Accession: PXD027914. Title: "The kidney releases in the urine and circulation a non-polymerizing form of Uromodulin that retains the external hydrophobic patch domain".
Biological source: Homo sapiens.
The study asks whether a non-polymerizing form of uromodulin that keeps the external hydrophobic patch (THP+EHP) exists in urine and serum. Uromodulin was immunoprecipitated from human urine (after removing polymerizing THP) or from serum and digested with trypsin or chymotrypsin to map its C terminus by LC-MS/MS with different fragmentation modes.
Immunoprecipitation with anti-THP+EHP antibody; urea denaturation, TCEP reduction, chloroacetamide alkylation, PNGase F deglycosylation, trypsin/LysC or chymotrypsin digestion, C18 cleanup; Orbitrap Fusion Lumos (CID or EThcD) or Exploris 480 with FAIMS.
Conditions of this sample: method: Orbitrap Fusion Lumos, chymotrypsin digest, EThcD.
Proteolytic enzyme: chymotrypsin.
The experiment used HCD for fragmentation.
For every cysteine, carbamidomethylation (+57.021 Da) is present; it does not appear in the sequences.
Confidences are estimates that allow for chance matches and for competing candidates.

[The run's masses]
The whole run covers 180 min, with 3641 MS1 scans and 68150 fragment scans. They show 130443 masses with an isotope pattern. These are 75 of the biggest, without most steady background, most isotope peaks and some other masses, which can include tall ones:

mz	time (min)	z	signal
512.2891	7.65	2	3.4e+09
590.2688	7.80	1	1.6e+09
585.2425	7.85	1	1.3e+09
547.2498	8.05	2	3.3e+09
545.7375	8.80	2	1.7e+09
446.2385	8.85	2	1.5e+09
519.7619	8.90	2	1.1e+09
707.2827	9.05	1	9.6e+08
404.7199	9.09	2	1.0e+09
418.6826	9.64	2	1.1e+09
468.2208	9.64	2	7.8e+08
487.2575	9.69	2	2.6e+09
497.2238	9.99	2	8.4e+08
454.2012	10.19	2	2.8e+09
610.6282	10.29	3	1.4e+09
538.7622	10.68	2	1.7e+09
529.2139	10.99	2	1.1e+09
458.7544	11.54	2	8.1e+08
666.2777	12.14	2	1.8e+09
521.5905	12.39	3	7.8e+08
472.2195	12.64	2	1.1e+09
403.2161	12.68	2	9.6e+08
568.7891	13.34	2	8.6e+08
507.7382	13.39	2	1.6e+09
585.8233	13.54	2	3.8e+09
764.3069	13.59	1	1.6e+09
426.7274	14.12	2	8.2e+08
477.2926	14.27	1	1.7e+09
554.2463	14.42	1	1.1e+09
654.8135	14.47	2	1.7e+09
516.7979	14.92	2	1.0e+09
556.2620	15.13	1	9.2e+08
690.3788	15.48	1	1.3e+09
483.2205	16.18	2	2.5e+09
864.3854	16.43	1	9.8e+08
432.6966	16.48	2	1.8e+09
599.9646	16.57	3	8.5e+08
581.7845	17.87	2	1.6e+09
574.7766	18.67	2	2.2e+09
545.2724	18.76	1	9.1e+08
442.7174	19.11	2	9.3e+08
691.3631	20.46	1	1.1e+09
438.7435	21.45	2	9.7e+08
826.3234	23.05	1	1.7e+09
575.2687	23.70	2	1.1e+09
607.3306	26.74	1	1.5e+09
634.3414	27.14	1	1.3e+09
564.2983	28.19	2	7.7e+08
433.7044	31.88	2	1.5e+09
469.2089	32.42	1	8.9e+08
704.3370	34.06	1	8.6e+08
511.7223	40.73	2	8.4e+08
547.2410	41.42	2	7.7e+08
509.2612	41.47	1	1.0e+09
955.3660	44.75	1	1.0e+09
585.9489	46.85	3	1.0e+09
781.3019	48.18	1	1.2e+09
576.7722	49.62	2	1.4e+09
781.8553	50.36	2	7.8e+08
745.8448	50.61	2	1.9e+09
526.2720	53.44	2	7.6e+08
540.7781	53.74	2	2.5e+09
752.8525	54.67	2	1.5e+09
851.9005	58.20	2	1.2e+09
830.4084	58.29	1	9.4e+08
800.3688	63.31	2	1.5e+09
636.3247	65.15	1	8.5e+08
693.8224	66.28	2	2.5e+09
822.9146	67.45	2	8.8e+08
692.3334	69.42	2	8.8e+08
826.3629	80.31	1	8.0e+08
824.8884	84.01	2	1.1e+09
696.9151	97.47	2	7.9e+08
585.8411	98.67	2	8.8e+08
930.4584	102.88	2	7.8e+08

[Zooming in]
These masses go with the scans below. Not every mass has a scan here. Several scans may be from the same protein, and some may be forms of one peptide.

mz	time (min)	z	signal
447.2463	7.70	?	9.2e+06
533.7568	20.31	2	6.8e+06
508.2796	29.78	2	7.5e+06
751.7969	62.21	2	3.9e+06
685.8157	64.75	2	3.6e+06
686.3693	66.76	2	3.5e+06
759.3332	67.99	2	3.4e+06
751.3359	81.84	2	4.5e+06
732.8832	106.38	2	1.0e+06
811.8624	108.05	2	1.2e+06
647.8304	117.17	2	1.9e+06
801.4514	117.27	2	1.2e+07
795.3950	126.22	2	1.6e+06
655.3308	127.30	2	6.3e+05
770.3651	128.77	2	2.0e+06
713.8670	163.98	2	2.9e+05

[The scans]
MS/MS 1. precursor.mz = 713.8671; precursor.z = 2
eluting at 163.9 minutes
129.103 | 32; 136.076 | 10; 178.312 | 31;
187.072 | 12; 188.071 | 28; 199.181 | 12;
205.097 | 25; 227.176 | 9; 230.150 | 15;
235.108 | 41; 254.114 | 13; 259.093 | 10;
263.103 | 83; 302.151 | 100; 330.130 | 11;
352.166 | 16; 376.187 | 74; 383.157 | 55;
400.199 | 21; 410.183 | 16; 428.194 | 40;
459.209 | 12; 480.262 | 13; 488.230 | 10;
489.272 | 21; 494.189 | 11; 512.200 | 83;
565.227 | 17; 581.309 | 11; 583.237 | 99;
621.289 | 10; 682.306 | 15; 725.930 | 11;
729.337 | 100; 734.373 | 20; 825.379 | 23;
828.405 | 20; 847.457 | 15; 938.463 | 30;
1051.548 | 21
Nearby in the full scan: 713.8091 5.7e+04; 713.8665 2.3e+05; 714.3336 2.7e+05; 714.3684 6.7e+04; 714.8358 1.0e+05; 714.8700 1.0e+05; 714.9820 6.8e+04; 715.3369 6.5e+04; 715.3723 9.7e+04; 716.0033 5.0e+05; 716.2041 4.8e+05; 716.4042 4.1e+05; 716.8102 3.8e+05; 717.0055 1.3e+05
Ion assignments: y1 205.097 | y2 352.166 | y3 480.262 | y4 581.309 | y6 825.379 | y7 938.463 | y8 1051.548 | b2 263.103 | b3 376.187 | b4 489.272 | a2 235.108 | LN(deam)ET internal 459.209
Sequences that fit: {"DFIILN(deam)ETKFW": 0.98}
Source protein: Dipeptidyl peptidase 4 (DPP4, P27487)

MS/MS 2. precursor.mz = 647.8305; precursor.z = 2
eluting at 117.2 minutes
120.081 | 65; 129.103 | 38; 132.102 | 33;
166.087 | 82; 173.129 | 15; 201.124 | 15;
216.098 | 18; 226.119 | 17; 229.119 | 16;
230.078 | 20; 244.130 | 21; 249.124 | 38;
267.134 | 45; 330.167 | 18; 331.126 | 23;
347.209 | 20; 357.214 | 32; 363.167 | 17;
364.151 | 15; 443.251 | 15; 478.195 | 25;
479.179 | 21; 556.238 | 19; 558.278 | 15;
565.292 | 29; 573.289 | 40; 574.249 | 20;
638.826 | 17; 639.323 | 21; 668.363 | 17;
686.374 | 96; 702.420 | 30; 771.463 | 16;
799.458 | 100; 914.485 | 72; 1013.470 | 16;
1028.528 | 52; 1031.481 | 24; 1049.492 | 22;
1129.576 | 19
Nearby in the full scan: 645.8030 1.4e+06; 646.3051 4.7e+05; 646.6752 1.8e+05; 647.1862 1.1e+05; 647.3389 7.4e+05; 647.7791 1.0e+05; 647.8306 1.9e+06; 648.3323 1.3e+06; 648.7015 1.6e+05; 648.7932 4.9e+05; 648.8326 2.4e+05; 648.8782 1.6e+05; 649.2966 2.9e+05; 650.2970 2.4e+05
Ion assignments: y1 166.087 | y2 267.134 | b2 244.130 | b3 357.214 | b5 573.289 | b6 686.374 | b7 799.458 | b8 914.485 | b9 1028.528 | b10 1129.576 | b10++ 565.292 | y2-H2O 249.124 | y3-H2O 363.167 | y3-NH3 364.151 | y4-H2O 478.195 | y4-NH3 479.179 | b2-H2O 226.119 | b6-H2O 668.363 | a7 771.463 | precursor-H2O++ 638.826 | precursor-NH3++ 639.323 | DI-CO internal 201.124 | NT internal 216.098 | DI internal 229.119 | N(deam)N internal 230.078 | DIT internal 330.167 | N(deam)NT internal 331.126 | ITDL internal 443.251 | imm. F 120.081
Sequences that fit: {"KDITDLIN(deam)NTF": 0.98}
Source protein: Sortilin (SORT1, Q99523)

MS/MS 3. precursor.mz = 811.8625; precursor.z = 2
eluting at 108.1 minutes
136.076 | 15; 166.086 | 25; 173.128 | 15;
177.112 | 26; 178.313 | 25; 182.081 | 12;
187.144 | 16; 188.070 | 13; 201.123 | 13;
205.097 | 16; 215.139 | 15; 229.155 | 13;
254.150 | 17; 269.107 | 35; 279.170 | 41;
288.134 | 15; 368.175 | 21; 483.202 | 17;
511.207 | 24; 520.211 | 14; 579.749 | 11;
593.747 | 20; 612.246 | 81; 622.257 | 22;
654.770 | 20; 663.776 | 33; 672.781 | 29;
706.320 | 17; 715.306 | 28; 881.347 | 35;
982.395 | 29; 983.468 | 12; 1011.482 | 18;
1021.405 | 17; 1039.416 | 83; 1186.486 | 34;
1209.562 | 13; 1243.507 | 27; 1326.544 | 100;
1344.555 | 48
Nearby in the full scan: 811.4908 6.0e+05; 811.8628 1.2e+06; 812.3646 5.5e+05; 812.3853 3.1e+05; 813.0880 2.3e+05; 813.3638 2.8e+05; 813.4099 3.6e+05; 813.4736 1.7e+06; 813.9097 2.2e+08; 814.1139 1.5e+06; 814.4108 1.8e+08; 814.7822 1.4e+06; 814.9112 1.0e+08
Ion assignments: y1 166.086 | y2 279.170 | y10 1011.482 | b2 269.107 | b3 368.175 | b4 483.202 | b5 612.246 | b8 881.347 | b9 982.395 | b10 1039.416 | b10++ 520.211 | b11 1186.486 | b11++ 593.747 | b12 1243.507 | b12++ 622.257 | b13 1344.555 | b13++ 672.781 | b10-H2O 1021.405 | b10-H2O++ 511.207 | b13-H2O 1326.544 | b13-H2O++ 663.776 | TI-CO internal 187.144 | GF internal 205.097 | TI internal 215.139
Sequences that fit: {"MHVDEPGDTGFGTIF": 0.99}
Source protein: Sortilin (SORT1, Q99523)

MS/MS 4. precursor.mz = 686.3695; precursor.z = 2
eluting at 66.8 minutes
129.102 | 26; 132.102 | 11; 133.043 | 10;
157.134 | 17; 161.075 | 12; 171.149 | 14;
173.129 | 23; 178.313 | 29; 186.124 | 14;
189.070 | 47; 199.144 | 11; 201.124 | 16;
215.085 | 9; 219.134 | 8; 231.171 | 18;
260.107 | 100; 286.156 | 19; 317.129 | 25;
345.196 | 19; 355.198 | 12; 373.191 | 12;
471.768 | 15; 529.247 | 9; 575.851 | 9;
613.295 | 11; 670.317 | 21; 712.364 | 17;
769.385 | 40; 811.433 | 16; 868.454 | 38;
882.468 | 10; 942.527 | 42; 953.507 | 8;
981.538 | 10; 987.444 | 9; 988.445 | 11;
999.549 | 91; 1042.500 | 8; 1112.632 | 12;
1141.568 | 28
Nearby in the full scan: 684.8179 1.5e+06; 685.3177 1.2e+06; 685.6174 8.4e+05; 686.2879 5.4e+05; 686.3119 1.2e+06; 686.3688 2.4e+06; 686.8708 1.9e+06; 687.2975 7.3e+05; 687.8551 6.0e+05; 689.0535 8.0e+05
Ion assignments: y1 132.102 | y2 231.171 | y9 942.527 | y9++ 471.768 | y10 999.549 | y11 1112.632 | b2 189.070 | b3 260.107 | b4 373.191 | b11 1042.500 | b12 1141.568 | y10-H2O 981.538 | a2 161.075 | a4 345.196 | VV-CO internal 171.149 | GK internal 186.124 | VV internal 199.144 | PENSGK internal 613.295
Sequences that fit: {"GMAIGPENSGKVVL": 0.99}
Source protein: Sortilin (SORT1, Q99523)

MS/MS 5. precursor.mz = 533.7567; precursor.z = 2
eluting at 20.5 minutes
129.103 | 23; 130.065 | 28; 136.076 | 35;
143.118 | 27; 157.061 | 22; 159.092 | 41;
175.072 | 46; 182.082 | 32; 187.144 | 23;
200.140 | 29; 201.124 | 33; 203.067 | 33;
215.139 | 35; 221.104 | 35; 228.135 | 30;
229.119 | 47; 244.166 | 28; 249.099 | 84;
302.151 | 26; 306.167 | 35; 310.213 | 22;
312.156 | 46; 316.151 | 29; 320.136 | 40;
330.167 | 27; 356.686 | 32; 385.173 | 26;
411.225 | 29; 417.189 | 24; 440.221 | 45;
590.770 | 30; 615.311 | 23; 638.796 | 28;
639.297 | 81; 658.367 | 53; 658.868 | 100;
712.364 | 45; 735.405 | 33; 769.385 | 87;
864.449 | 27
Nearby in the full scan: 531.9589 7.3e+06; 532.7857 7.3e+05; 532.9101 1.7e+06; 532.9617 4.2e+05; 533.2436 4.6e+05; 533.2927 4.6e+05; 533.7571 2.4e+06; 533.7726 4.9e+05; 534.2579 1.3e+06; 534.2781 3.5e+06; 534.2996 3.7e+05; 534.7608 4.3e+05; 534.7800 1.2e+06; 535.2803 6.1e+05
Ion assignments: y2 244.166 | y6 735.405 | y7 864.449 | b2 203.067 | y1-H2O 129.103 | a2 175.072 | imm. Y 136.076
Sequences that fit: {"SDESLQYPK": 0.50}
Source protein: Dipeptidyl peptidase 4 (DPP4, P27487), if the peptide is right

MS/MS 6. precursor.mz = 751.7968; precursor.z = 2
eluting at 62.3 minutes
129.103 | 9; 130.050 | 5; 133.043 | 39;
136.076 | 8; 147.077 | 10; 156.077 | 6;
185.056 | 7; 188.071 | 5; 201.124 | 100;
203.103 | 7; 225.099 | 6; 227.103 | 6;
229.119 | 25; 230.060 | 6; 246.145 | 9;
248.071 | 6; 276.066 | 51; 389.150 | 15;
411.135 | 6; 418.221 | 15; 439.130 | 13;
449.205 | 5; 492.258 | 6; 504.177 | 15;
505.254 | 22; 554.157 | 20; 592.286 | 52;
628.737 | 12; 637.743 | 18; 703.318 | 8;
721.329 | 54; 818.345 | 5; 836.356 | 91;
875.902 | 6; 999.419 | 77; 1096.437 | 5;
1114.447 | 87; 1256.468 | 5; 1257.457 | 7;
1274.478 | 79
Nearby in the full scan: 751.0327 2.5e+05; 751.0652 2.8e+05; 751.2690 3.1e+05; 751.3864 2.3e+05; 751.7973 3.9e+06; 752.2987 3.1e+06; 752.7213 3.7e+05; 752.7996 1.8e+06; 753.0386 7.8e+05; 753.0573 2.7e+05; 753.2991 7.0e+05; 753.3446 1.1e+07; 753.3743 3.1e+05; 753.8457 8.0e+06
Ion assignments: y3 418.221 | y4 505.254 | y5 592.286 | y6 721.329 | y7 836.356 | y8 999.419 | y9 1114.447 | y10 1274.478 | y10++ 637.743 | b2 229.119 | b3 389.150 | b4 504.177 | y6-H2O 703.318 | y7-H2O 818.345 | y9-H2O 1096.437 | y10-H2O 1256.468 | y10-NH3 1257.457 | y10-H2O++ 628.737 | a2 201.124 | CD-CO internal 248.071 | CD internal 276.066 | CDY internal 439.130 | CDYD internal 554.157 | imm. C(cam) 133.043 | imm. Y 136.076
Sequences that fit: {"DICDYDESSGRW": 0.99}
Source protein: Dipeptidyl peptidase 4 (DPP4, P27487)

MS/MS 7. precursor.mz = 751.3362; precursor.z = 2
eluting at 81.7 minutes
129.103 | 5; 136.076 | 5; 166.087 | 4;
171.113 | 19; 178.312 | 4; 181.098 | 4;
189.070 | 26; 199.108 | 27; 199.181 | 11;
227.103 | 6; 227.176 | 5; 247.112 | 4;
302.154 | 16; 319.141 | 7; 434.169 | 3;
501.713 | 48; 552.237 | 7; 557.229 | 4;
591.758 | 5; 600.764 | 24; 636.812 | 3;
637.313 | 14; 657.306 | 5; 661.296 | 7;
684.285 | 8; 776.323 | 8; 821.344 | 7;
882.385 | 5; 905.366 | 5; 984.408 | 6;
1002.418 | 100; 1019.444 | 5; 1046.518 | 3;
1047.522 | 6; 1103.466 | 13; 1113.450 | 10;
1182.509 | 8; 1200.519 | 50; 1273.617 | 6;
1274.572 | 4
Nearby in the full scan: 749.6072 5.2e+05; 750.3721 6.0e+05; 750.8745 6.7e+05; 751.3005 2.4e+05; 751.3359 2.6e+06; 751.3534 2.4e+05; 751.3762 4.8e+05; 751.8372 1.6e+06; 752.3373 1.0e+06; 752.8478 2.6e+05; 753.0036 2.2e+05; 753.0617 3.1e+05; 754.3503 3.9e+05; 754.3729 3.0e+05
Ion assignments: y2 319.141 | y3 434.169 | y5 661.296 | y6 776.323 | y7 905.366 | y8 1002.418 | y8++ 501.713 | y9 1103.466 | y9++ 552.237 | y10 1200.519 | y10++ 600.764 | y11++ 657.306 | b2 189.070 | b3 302.154 | y8-H2O 984.408 | y10-H2O 1182.509 | y10-H2O++ 591.758 | GL internal 171.113 | PT-H2O internal 181.098 | PT internal 199.108 | PE internal 227.103 | PEDNLD internal 684.285 | imm. Y 136.076
Sequences that fit: {"MGLPTPEDNLDHY": 0.99}
Source protein: Dipeptidyl peptidase 4 (DPP4, P27487)

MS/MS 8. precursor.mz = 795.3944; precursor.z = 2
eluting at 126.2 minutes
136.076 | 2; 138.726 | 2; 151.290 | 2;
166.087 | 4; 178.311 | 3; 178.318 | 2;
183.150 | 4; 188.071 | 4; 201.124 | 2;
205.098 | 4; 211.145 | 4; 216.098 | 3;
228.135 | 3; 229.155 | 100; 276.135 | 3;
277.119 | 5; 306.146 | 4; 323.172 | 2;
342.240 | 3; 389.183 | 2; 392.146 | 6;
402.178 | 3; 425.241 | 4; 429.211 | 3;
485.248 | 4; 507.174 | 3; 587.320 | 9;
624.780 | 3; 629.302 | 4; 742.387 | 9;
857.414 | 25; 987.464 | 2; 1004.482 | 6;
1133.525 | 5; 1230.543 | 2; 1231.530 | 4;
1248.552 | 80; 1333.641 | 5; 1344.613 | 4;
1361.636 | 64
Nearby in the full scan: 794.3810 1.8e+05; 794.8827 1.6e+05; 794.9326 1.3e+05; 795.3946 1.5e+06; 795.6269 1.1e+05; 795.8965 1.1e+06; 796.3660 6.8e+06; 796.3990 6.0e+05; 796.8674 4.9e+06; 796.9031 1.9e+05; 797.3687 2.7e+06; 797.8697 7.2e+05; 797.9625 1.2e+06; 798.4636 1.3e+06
Ion assignments: y2 229.155 | y3 342.240 | b4 485.248 | b6 629.302 | b7 742.387 | b8 857.414 | b8++ 429.211 | b9 1004.482 | b10 1133.525 | b11 1248.552 | b11++ 624.780 | b12 1361.636 | y2-H2O 211.145 | b9-NH3 987.464 | b11-H2O 1230.543 | b11-NH3 1231.530 | b12-NH3 1344.613 | a12 1333.641 | SL internal 201.124 | FE internal 277.119 | DFE internal 392.146 | DFED internal 507.174
Sequences that fit: {"NRDVGSLDFEDLPL": 0.99}
Source protein: Lysophospholipase D GDPD3 (GDPD3, Q7L5L3)

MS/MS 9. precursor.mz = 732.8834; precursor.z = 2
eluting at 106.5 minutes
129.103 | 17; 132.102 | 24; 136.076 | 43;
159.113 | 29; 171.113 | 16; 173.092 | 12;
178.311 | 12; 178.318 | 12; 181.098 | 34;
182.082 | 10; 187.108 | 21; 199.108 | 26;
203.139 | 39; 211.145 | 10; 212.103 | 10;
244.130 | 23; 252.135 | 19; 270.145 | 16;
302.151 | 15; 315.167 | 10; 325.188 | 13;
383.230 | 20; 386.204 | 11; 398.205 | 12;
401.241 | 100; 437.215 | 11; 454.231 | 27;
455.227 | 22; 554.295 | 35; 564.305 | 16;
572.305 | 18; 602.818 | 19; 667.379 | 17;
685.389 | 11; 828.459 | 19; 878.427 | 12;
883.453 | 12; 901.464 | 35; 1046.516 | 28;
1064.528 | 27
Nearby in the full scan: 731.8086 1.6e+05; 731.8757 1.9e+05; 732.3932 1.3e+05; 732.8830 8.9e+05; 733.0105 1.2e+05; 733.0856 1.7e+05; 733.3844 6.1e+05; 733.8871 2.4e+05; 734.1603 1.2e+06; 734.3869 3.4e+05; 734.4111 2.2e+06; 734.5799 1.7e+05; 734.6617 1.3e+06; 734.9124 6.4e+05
Ion assignments: y1 132.102 | y2 203.139 | y4 401.241 | y5 564.305 | b2 187.108 | b3 244.130 | b4 315.167 | b7 572.305 | b8 685.389 | b10 901.464 | b11 1064.528 | y4-H2O 383.230 | b5-H2O 398.205 | b6-H2O 455.227 | b7-H2O 554.295 | b8-H2O 667.379 | b10-H2O 883.453 | b11-H2O 1046.516 | a2 159.113 | PT-CO internal 171.113 | AT internal 173.092 | PT-H2O internal 181.098 | PT internal 199.108 | PTA-H2O internal 252.135 | PTA internal 270.145 | imm. Y 136.076
Sequences that fit: {"SVGATGVITDYPTAL": 0.99}
Source protein: Lysophospholipase D GDPD3 (GDPD3, Q7L5L3)

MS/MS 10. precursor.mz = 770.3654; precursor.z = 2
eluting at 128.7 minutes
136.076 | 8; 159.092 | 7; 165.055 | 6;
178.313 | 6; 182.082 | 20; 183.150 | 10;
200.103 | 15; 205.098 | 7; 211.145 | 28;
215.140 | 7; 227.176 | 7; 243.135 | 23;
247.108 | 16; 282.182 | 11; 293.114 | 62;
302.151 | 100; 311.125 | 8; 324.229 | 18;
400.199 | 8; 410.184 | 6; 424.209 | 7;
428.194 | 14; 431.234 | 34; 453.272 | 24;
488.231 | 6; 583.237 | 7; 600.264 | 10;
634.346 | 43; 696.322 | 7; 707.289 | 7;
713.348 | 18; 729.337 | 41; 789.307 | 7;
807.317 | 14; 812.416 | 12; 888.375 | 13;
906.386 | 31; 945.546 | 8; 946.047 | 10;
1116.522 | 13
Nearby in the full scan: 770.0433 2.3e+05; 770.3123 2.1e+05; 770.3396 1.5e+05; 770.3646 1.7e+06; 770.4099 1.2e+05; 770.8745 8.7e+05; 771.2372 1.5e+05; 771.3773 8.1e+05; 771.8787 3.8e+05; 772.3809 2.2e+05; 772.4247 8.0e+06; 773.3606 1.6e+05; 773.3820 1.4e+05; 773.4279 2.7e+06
Ion assignments: y1 182.082 | y2 311.125 | y3 424.209 | y5 634.346 | b2 200.103 | b7 807.317 | b8 906.386 | b10 1116.522 | y2-H2O 293.114 | b7-H2O 789.307 | b8-H2O 888.375 | PLI internal 324.229 | PLIE internal 453.272 | imm. Y 136.076
Sequences that fit: {"AQFN(deam)DTEVPLIEY": 0.90}
Source protein: Dipeptidyl peptidase 4 (DPP4, P27487)

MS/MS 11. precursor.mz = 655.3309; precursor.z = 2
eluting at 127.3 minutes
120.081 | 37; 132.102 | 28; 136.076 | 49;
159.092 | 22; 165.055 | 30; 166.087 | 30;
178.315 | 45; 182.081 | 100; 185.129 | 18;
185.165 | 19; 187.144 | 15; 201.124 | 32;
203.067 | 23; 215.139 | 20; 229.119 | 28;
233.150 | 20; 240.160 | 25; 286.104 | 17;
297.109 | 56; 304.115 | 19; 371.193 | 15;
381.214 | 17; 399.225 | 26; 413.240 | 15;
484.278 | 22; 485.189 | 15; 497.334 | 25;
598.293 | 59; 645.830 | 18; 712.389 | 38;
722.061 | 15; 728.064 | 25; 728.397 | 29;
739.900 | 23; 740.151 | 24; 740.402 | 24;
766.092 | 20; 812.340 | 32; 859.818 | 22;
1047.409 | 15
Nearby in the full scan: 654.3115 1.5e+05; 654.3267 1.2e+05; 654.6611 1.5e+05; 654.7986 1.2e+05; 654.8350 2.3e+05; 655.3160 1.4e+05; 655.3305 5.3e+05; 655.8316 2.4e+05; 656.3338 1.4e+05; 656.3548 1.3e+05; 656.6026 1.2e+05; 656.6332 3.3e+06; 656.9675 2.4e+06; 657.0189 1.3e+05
Ion assignments: y1 182.081 | y2 297.109 | y4 485.189 | b2 229.119 | b4 399.225 | b7 712.389 | b4-H2O 381.214 | a2 201.124 | TSD-H2O internal 286.104 | TSD internal 304.115 | GIEA internal 371.193 | IGIE internal 413.240 | imm. Y 136.076
Sequences that fit: {"EVIGIEALTSDY": 0.99}
Source protein: Dipeptidyl peptidase 4 (DPP4, P27487)

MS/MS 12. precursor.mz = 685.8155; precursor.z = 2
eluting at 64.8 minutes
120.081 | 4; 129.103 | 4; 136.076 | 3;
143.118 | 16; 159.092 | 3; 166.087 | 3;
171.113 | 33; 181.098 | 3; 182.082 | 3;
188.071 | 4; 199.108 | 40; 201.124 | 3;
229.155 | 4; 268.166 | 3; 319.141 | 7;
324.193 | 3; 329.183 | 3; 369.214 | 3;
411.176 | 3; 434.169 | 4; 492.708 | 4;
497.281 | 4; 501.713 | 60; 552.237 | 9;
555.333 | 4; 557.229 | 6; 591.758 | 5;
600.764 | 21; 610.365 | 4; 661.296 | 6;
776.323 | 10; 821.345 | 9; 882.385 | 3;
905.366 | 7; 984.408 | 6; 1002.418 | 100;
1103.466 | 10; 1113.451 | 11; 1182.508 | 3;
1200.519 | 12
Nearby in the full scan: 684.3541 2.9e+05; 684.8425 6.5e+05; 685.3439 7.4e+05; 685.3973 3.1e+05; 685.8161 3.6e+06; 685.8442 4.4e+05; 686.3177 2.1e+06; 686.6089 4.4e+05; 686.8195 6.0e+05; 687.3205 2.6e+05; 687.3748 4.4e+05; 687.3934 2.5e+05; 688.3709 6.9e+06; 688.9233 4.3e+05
Compared with scan 7, the neutral mass is about 131.04 Da lighter. Recurring here: scan 7's y6, y7, y8, y8++, y9, y9++, y10 and y10++. Moved by the same mass: that scan's b3 to 171.113 (b2 here).
Ion assignments: y1 182.082 | y2 319.141 | y3 434.169 | y5 661.296 | y6 776.323 | y7 905.366 | y8 1002.418 | y8++ 501.713 | y9 1103.466 | y9++ 552.237 | y10 1200.519 | y10++ 600.764 | b2 171.113 | b3 268.166 | b4 369.214 | y8-H2O 984.408 | y8-H2O++ 492.708 | y10-H2O 1182.508 | y10-H2O++ 591.758 | a2 143.118 | PT-H2O internal 181.098 | PT internal 199.108 | imm. Y 136.076
Sequences that fit: {"GLPTPEDNLDHY": 0.99}
Source protein: Dipeptidyl peptidase 4 (DPP4, P27487)

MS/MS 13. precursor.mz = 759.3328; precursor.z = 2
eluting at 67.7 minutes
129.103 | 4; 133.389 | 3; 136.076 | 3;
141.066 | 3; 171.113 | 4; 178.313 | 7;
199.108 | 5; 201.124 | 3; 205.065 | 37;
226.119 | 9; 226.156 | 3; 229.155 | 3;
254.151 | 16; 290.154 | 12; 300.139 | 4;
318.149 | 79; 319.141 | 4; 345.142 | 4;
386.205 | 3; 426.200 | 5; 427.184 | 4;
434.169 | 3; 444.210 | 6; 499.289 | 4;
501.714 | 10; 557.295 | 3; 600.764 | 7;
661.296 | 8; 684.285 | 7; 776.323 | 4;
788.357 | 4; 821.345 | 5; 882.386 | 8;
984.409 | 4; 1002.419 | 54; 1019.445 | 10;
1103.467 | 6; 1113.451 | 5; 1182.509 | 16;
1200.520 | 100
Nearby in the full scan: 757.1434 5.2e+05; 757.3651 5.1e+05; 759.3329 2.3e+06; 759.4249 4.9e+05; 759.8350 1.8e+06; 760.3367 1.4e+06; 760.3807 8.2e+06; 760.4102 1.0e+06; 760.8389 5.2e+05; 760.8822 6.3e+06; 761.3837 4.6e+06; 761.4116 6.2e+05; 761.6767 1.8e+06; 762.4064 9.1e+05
Compared with scan 7, the neutral mass is about 15.99 Da heavier. Shared peaks include that scan's y3, y5, y6, y8, y8++, y9, y10 and y10++. Moved by the same mass: scan 7's b2 to 205.065, b3 to 318.149.
Ion assignments: y2 319.141 | y3 434.169 | y5 661.296 | y6 776.323 | y8 1002.419 | y8++ 501.714 | y9 1103.467 | y10 1200.520 | y10++ 600.764 | b2 205.065 | b3 318.149 | y8-H2O 984.409 | b2-CH4SO 141.066 | b3-CH4SO 254.151 | b3-H2O 300.139 | b11-NH3 1182.509 | a3 290.154 | GL internal 171.113 | PT internal 199.108 | PEDNLD internal 684.285 | imm. Y 136.076
Sequences that fit: {"M(ox)GLPTPEDNLDHY": 0.99}
Source protein: Dipeptidyl peptidase 4 (DPP4, P27487)

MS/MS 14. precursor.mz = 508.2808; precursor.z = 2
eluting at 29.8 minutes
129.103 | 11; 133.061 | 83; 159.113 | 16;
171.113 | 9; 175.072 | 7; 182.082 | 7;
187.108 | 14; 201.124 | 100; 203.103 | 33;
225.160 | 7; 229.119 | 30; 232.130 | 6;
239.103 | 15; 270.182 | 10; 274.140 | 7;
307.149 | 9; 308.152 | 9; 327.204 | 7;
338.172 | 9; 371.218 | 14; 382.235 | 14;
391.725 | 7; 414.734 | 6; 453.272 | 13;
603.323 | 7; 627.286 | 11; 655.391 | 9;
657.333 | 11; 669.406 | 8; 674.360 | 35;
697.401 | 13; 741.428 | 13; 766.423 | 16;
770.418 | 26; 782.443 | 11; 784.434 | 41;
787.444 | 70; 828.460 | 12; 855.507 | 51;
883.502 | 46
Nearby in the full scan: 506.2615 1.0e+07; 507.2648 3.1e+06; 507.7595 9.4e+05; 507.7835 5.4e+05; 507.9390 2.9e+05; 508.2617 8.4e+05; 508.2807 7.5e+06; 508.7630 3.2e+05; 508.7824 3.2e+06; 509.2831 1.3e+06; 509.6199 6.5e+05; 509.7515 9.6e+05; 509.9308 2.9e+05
Ion assignments: y1 133.061 | y2 232.130 | y6 603.323 | y7 674.360 | y8 787.444 | b2 229.119 | b7 697.401 | b8 784.434 | b9 883.502 | y7-NH3 657.333 | y8-NH3 770.418 | b8-H2O 766.423 | a2 201.124 | a7 669.406 | a9 855.507 | SV-CO internal 159.113 | SV internal 187.108
Sequences that fit: {"DILARGASVN": 0.90}

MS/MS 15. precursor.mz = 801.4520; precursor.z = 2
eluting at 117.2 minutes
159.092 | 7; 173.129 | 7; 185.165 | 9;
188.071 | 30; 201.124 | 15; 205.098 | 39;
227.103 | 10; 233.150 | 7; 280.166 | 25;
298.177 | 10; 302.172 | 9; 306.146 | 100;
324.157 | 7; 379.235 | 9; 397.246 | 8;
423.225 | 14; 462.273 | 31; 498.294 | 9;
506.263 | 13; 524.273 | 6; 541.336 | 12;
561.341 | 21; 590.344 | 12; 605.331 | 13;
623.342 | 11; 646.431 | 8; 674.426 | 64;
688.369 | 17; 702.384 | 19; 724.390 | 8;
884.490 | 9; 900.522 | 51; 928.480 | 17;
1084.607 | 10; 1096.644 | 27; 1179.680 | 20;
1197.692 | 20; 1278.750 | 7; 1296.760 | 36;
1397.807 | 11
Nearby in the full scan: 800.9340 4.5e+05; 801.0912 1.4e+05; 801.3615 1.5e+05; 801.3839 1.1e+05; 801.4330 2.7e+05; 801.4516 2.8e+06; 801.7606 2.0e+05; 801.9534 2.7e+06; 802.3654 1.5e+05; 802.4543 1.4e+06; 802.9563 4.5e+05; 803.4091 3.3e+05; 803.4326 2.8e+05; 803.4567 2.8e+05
Ion assignments: y1 205.098 | y2 306.146 | y4 506.263 | y5 605.331 | y6 702.384 | y8 928.480 | b5 561.341 | b6 674.426 | b8 900.522 | b10 1096.644 | b11 1197.692 | b12 1296.760 | b13 1397.807 | b11-H2O 1179.680 | b11-H2O++ 590.344 | b12-H2O 1278.750 | a2 185.165 | a6 646.431 | VT-CO internal 173.129 | VT internal 201.124 | PE internal 227.103 | PVT-H2O internal 280.166 | PVT internal 298.177 | TVT internal 302.172 | PEP internal 324.157 | PVTV internal 397.246 | PEPV internal 423.225 | KGYL internal 462.273 | PVTVT internal 498.294 | PEPVT internal 524.273 | PEPVTV internal 623.342 | imm. W 159.092
Sequences that fit: {"LVKGYLPEPVTVTW": 0.99}

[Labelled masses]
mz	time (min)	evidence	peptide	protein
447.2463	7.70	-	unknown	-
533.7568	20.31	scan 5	SDESLQYPK (only a guess)	DPP4, if the peptide is right
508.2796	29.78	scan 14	DILARGASVN	-
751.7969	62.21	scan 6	DICDYDESSGRW	DPP4
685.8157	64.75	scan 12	GLPTPEDNLDHY	DPP4
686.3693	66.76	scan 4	GMAIGPENSGKVVL	SORT1
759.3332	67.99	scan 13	M(ox)GLPTPEDNLDHY	DPP4
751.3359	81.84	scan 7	MGLPTPEDNLDHY	DPP4
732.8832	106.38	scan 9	SVGATGVITDYPTAL	GDPD3
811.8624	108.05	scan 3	MHVDEPGDTGFGTIF	SORT1
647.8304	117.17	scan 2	KDITDLIN(deam)NTF	SORT1
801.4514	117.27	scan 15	LVKGYLPEPVTVTW	-
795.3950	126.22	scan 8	NRDVGSLDFEDLPL	GDPD3
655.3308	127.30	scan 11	EVIGIEALTSDY	DPP4
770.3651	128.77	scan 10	AQFN(deam)DTEVPLIEY	DPP4
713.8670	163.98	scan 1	DFIILN(deam)ETKFW	DPP4

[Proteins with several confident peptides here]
- Scans 1, 6, 7, 10, 11, 12 and 13: 6 peptides of Dipeptidyl peptidase 4 (DPP4, P27487). These scans cover residues 226-238, 326-337, 403-414, 515-525 and 671-683 of its 766 residues. Scan 5 may belong here too.
- Scans 2, 3 and 4: 3 peptides of Sortilin (SORT1, Q99523). These scans cover residues 155-165, 171-184 and 363-377 of its 831 residues.
- Scans 8 and 9: 2 peptides of Lysophospholipase D GDPD3 (GDPD3, Q7L5L3). These scans cover residues 97-110 and 290-304 of its 318 residues.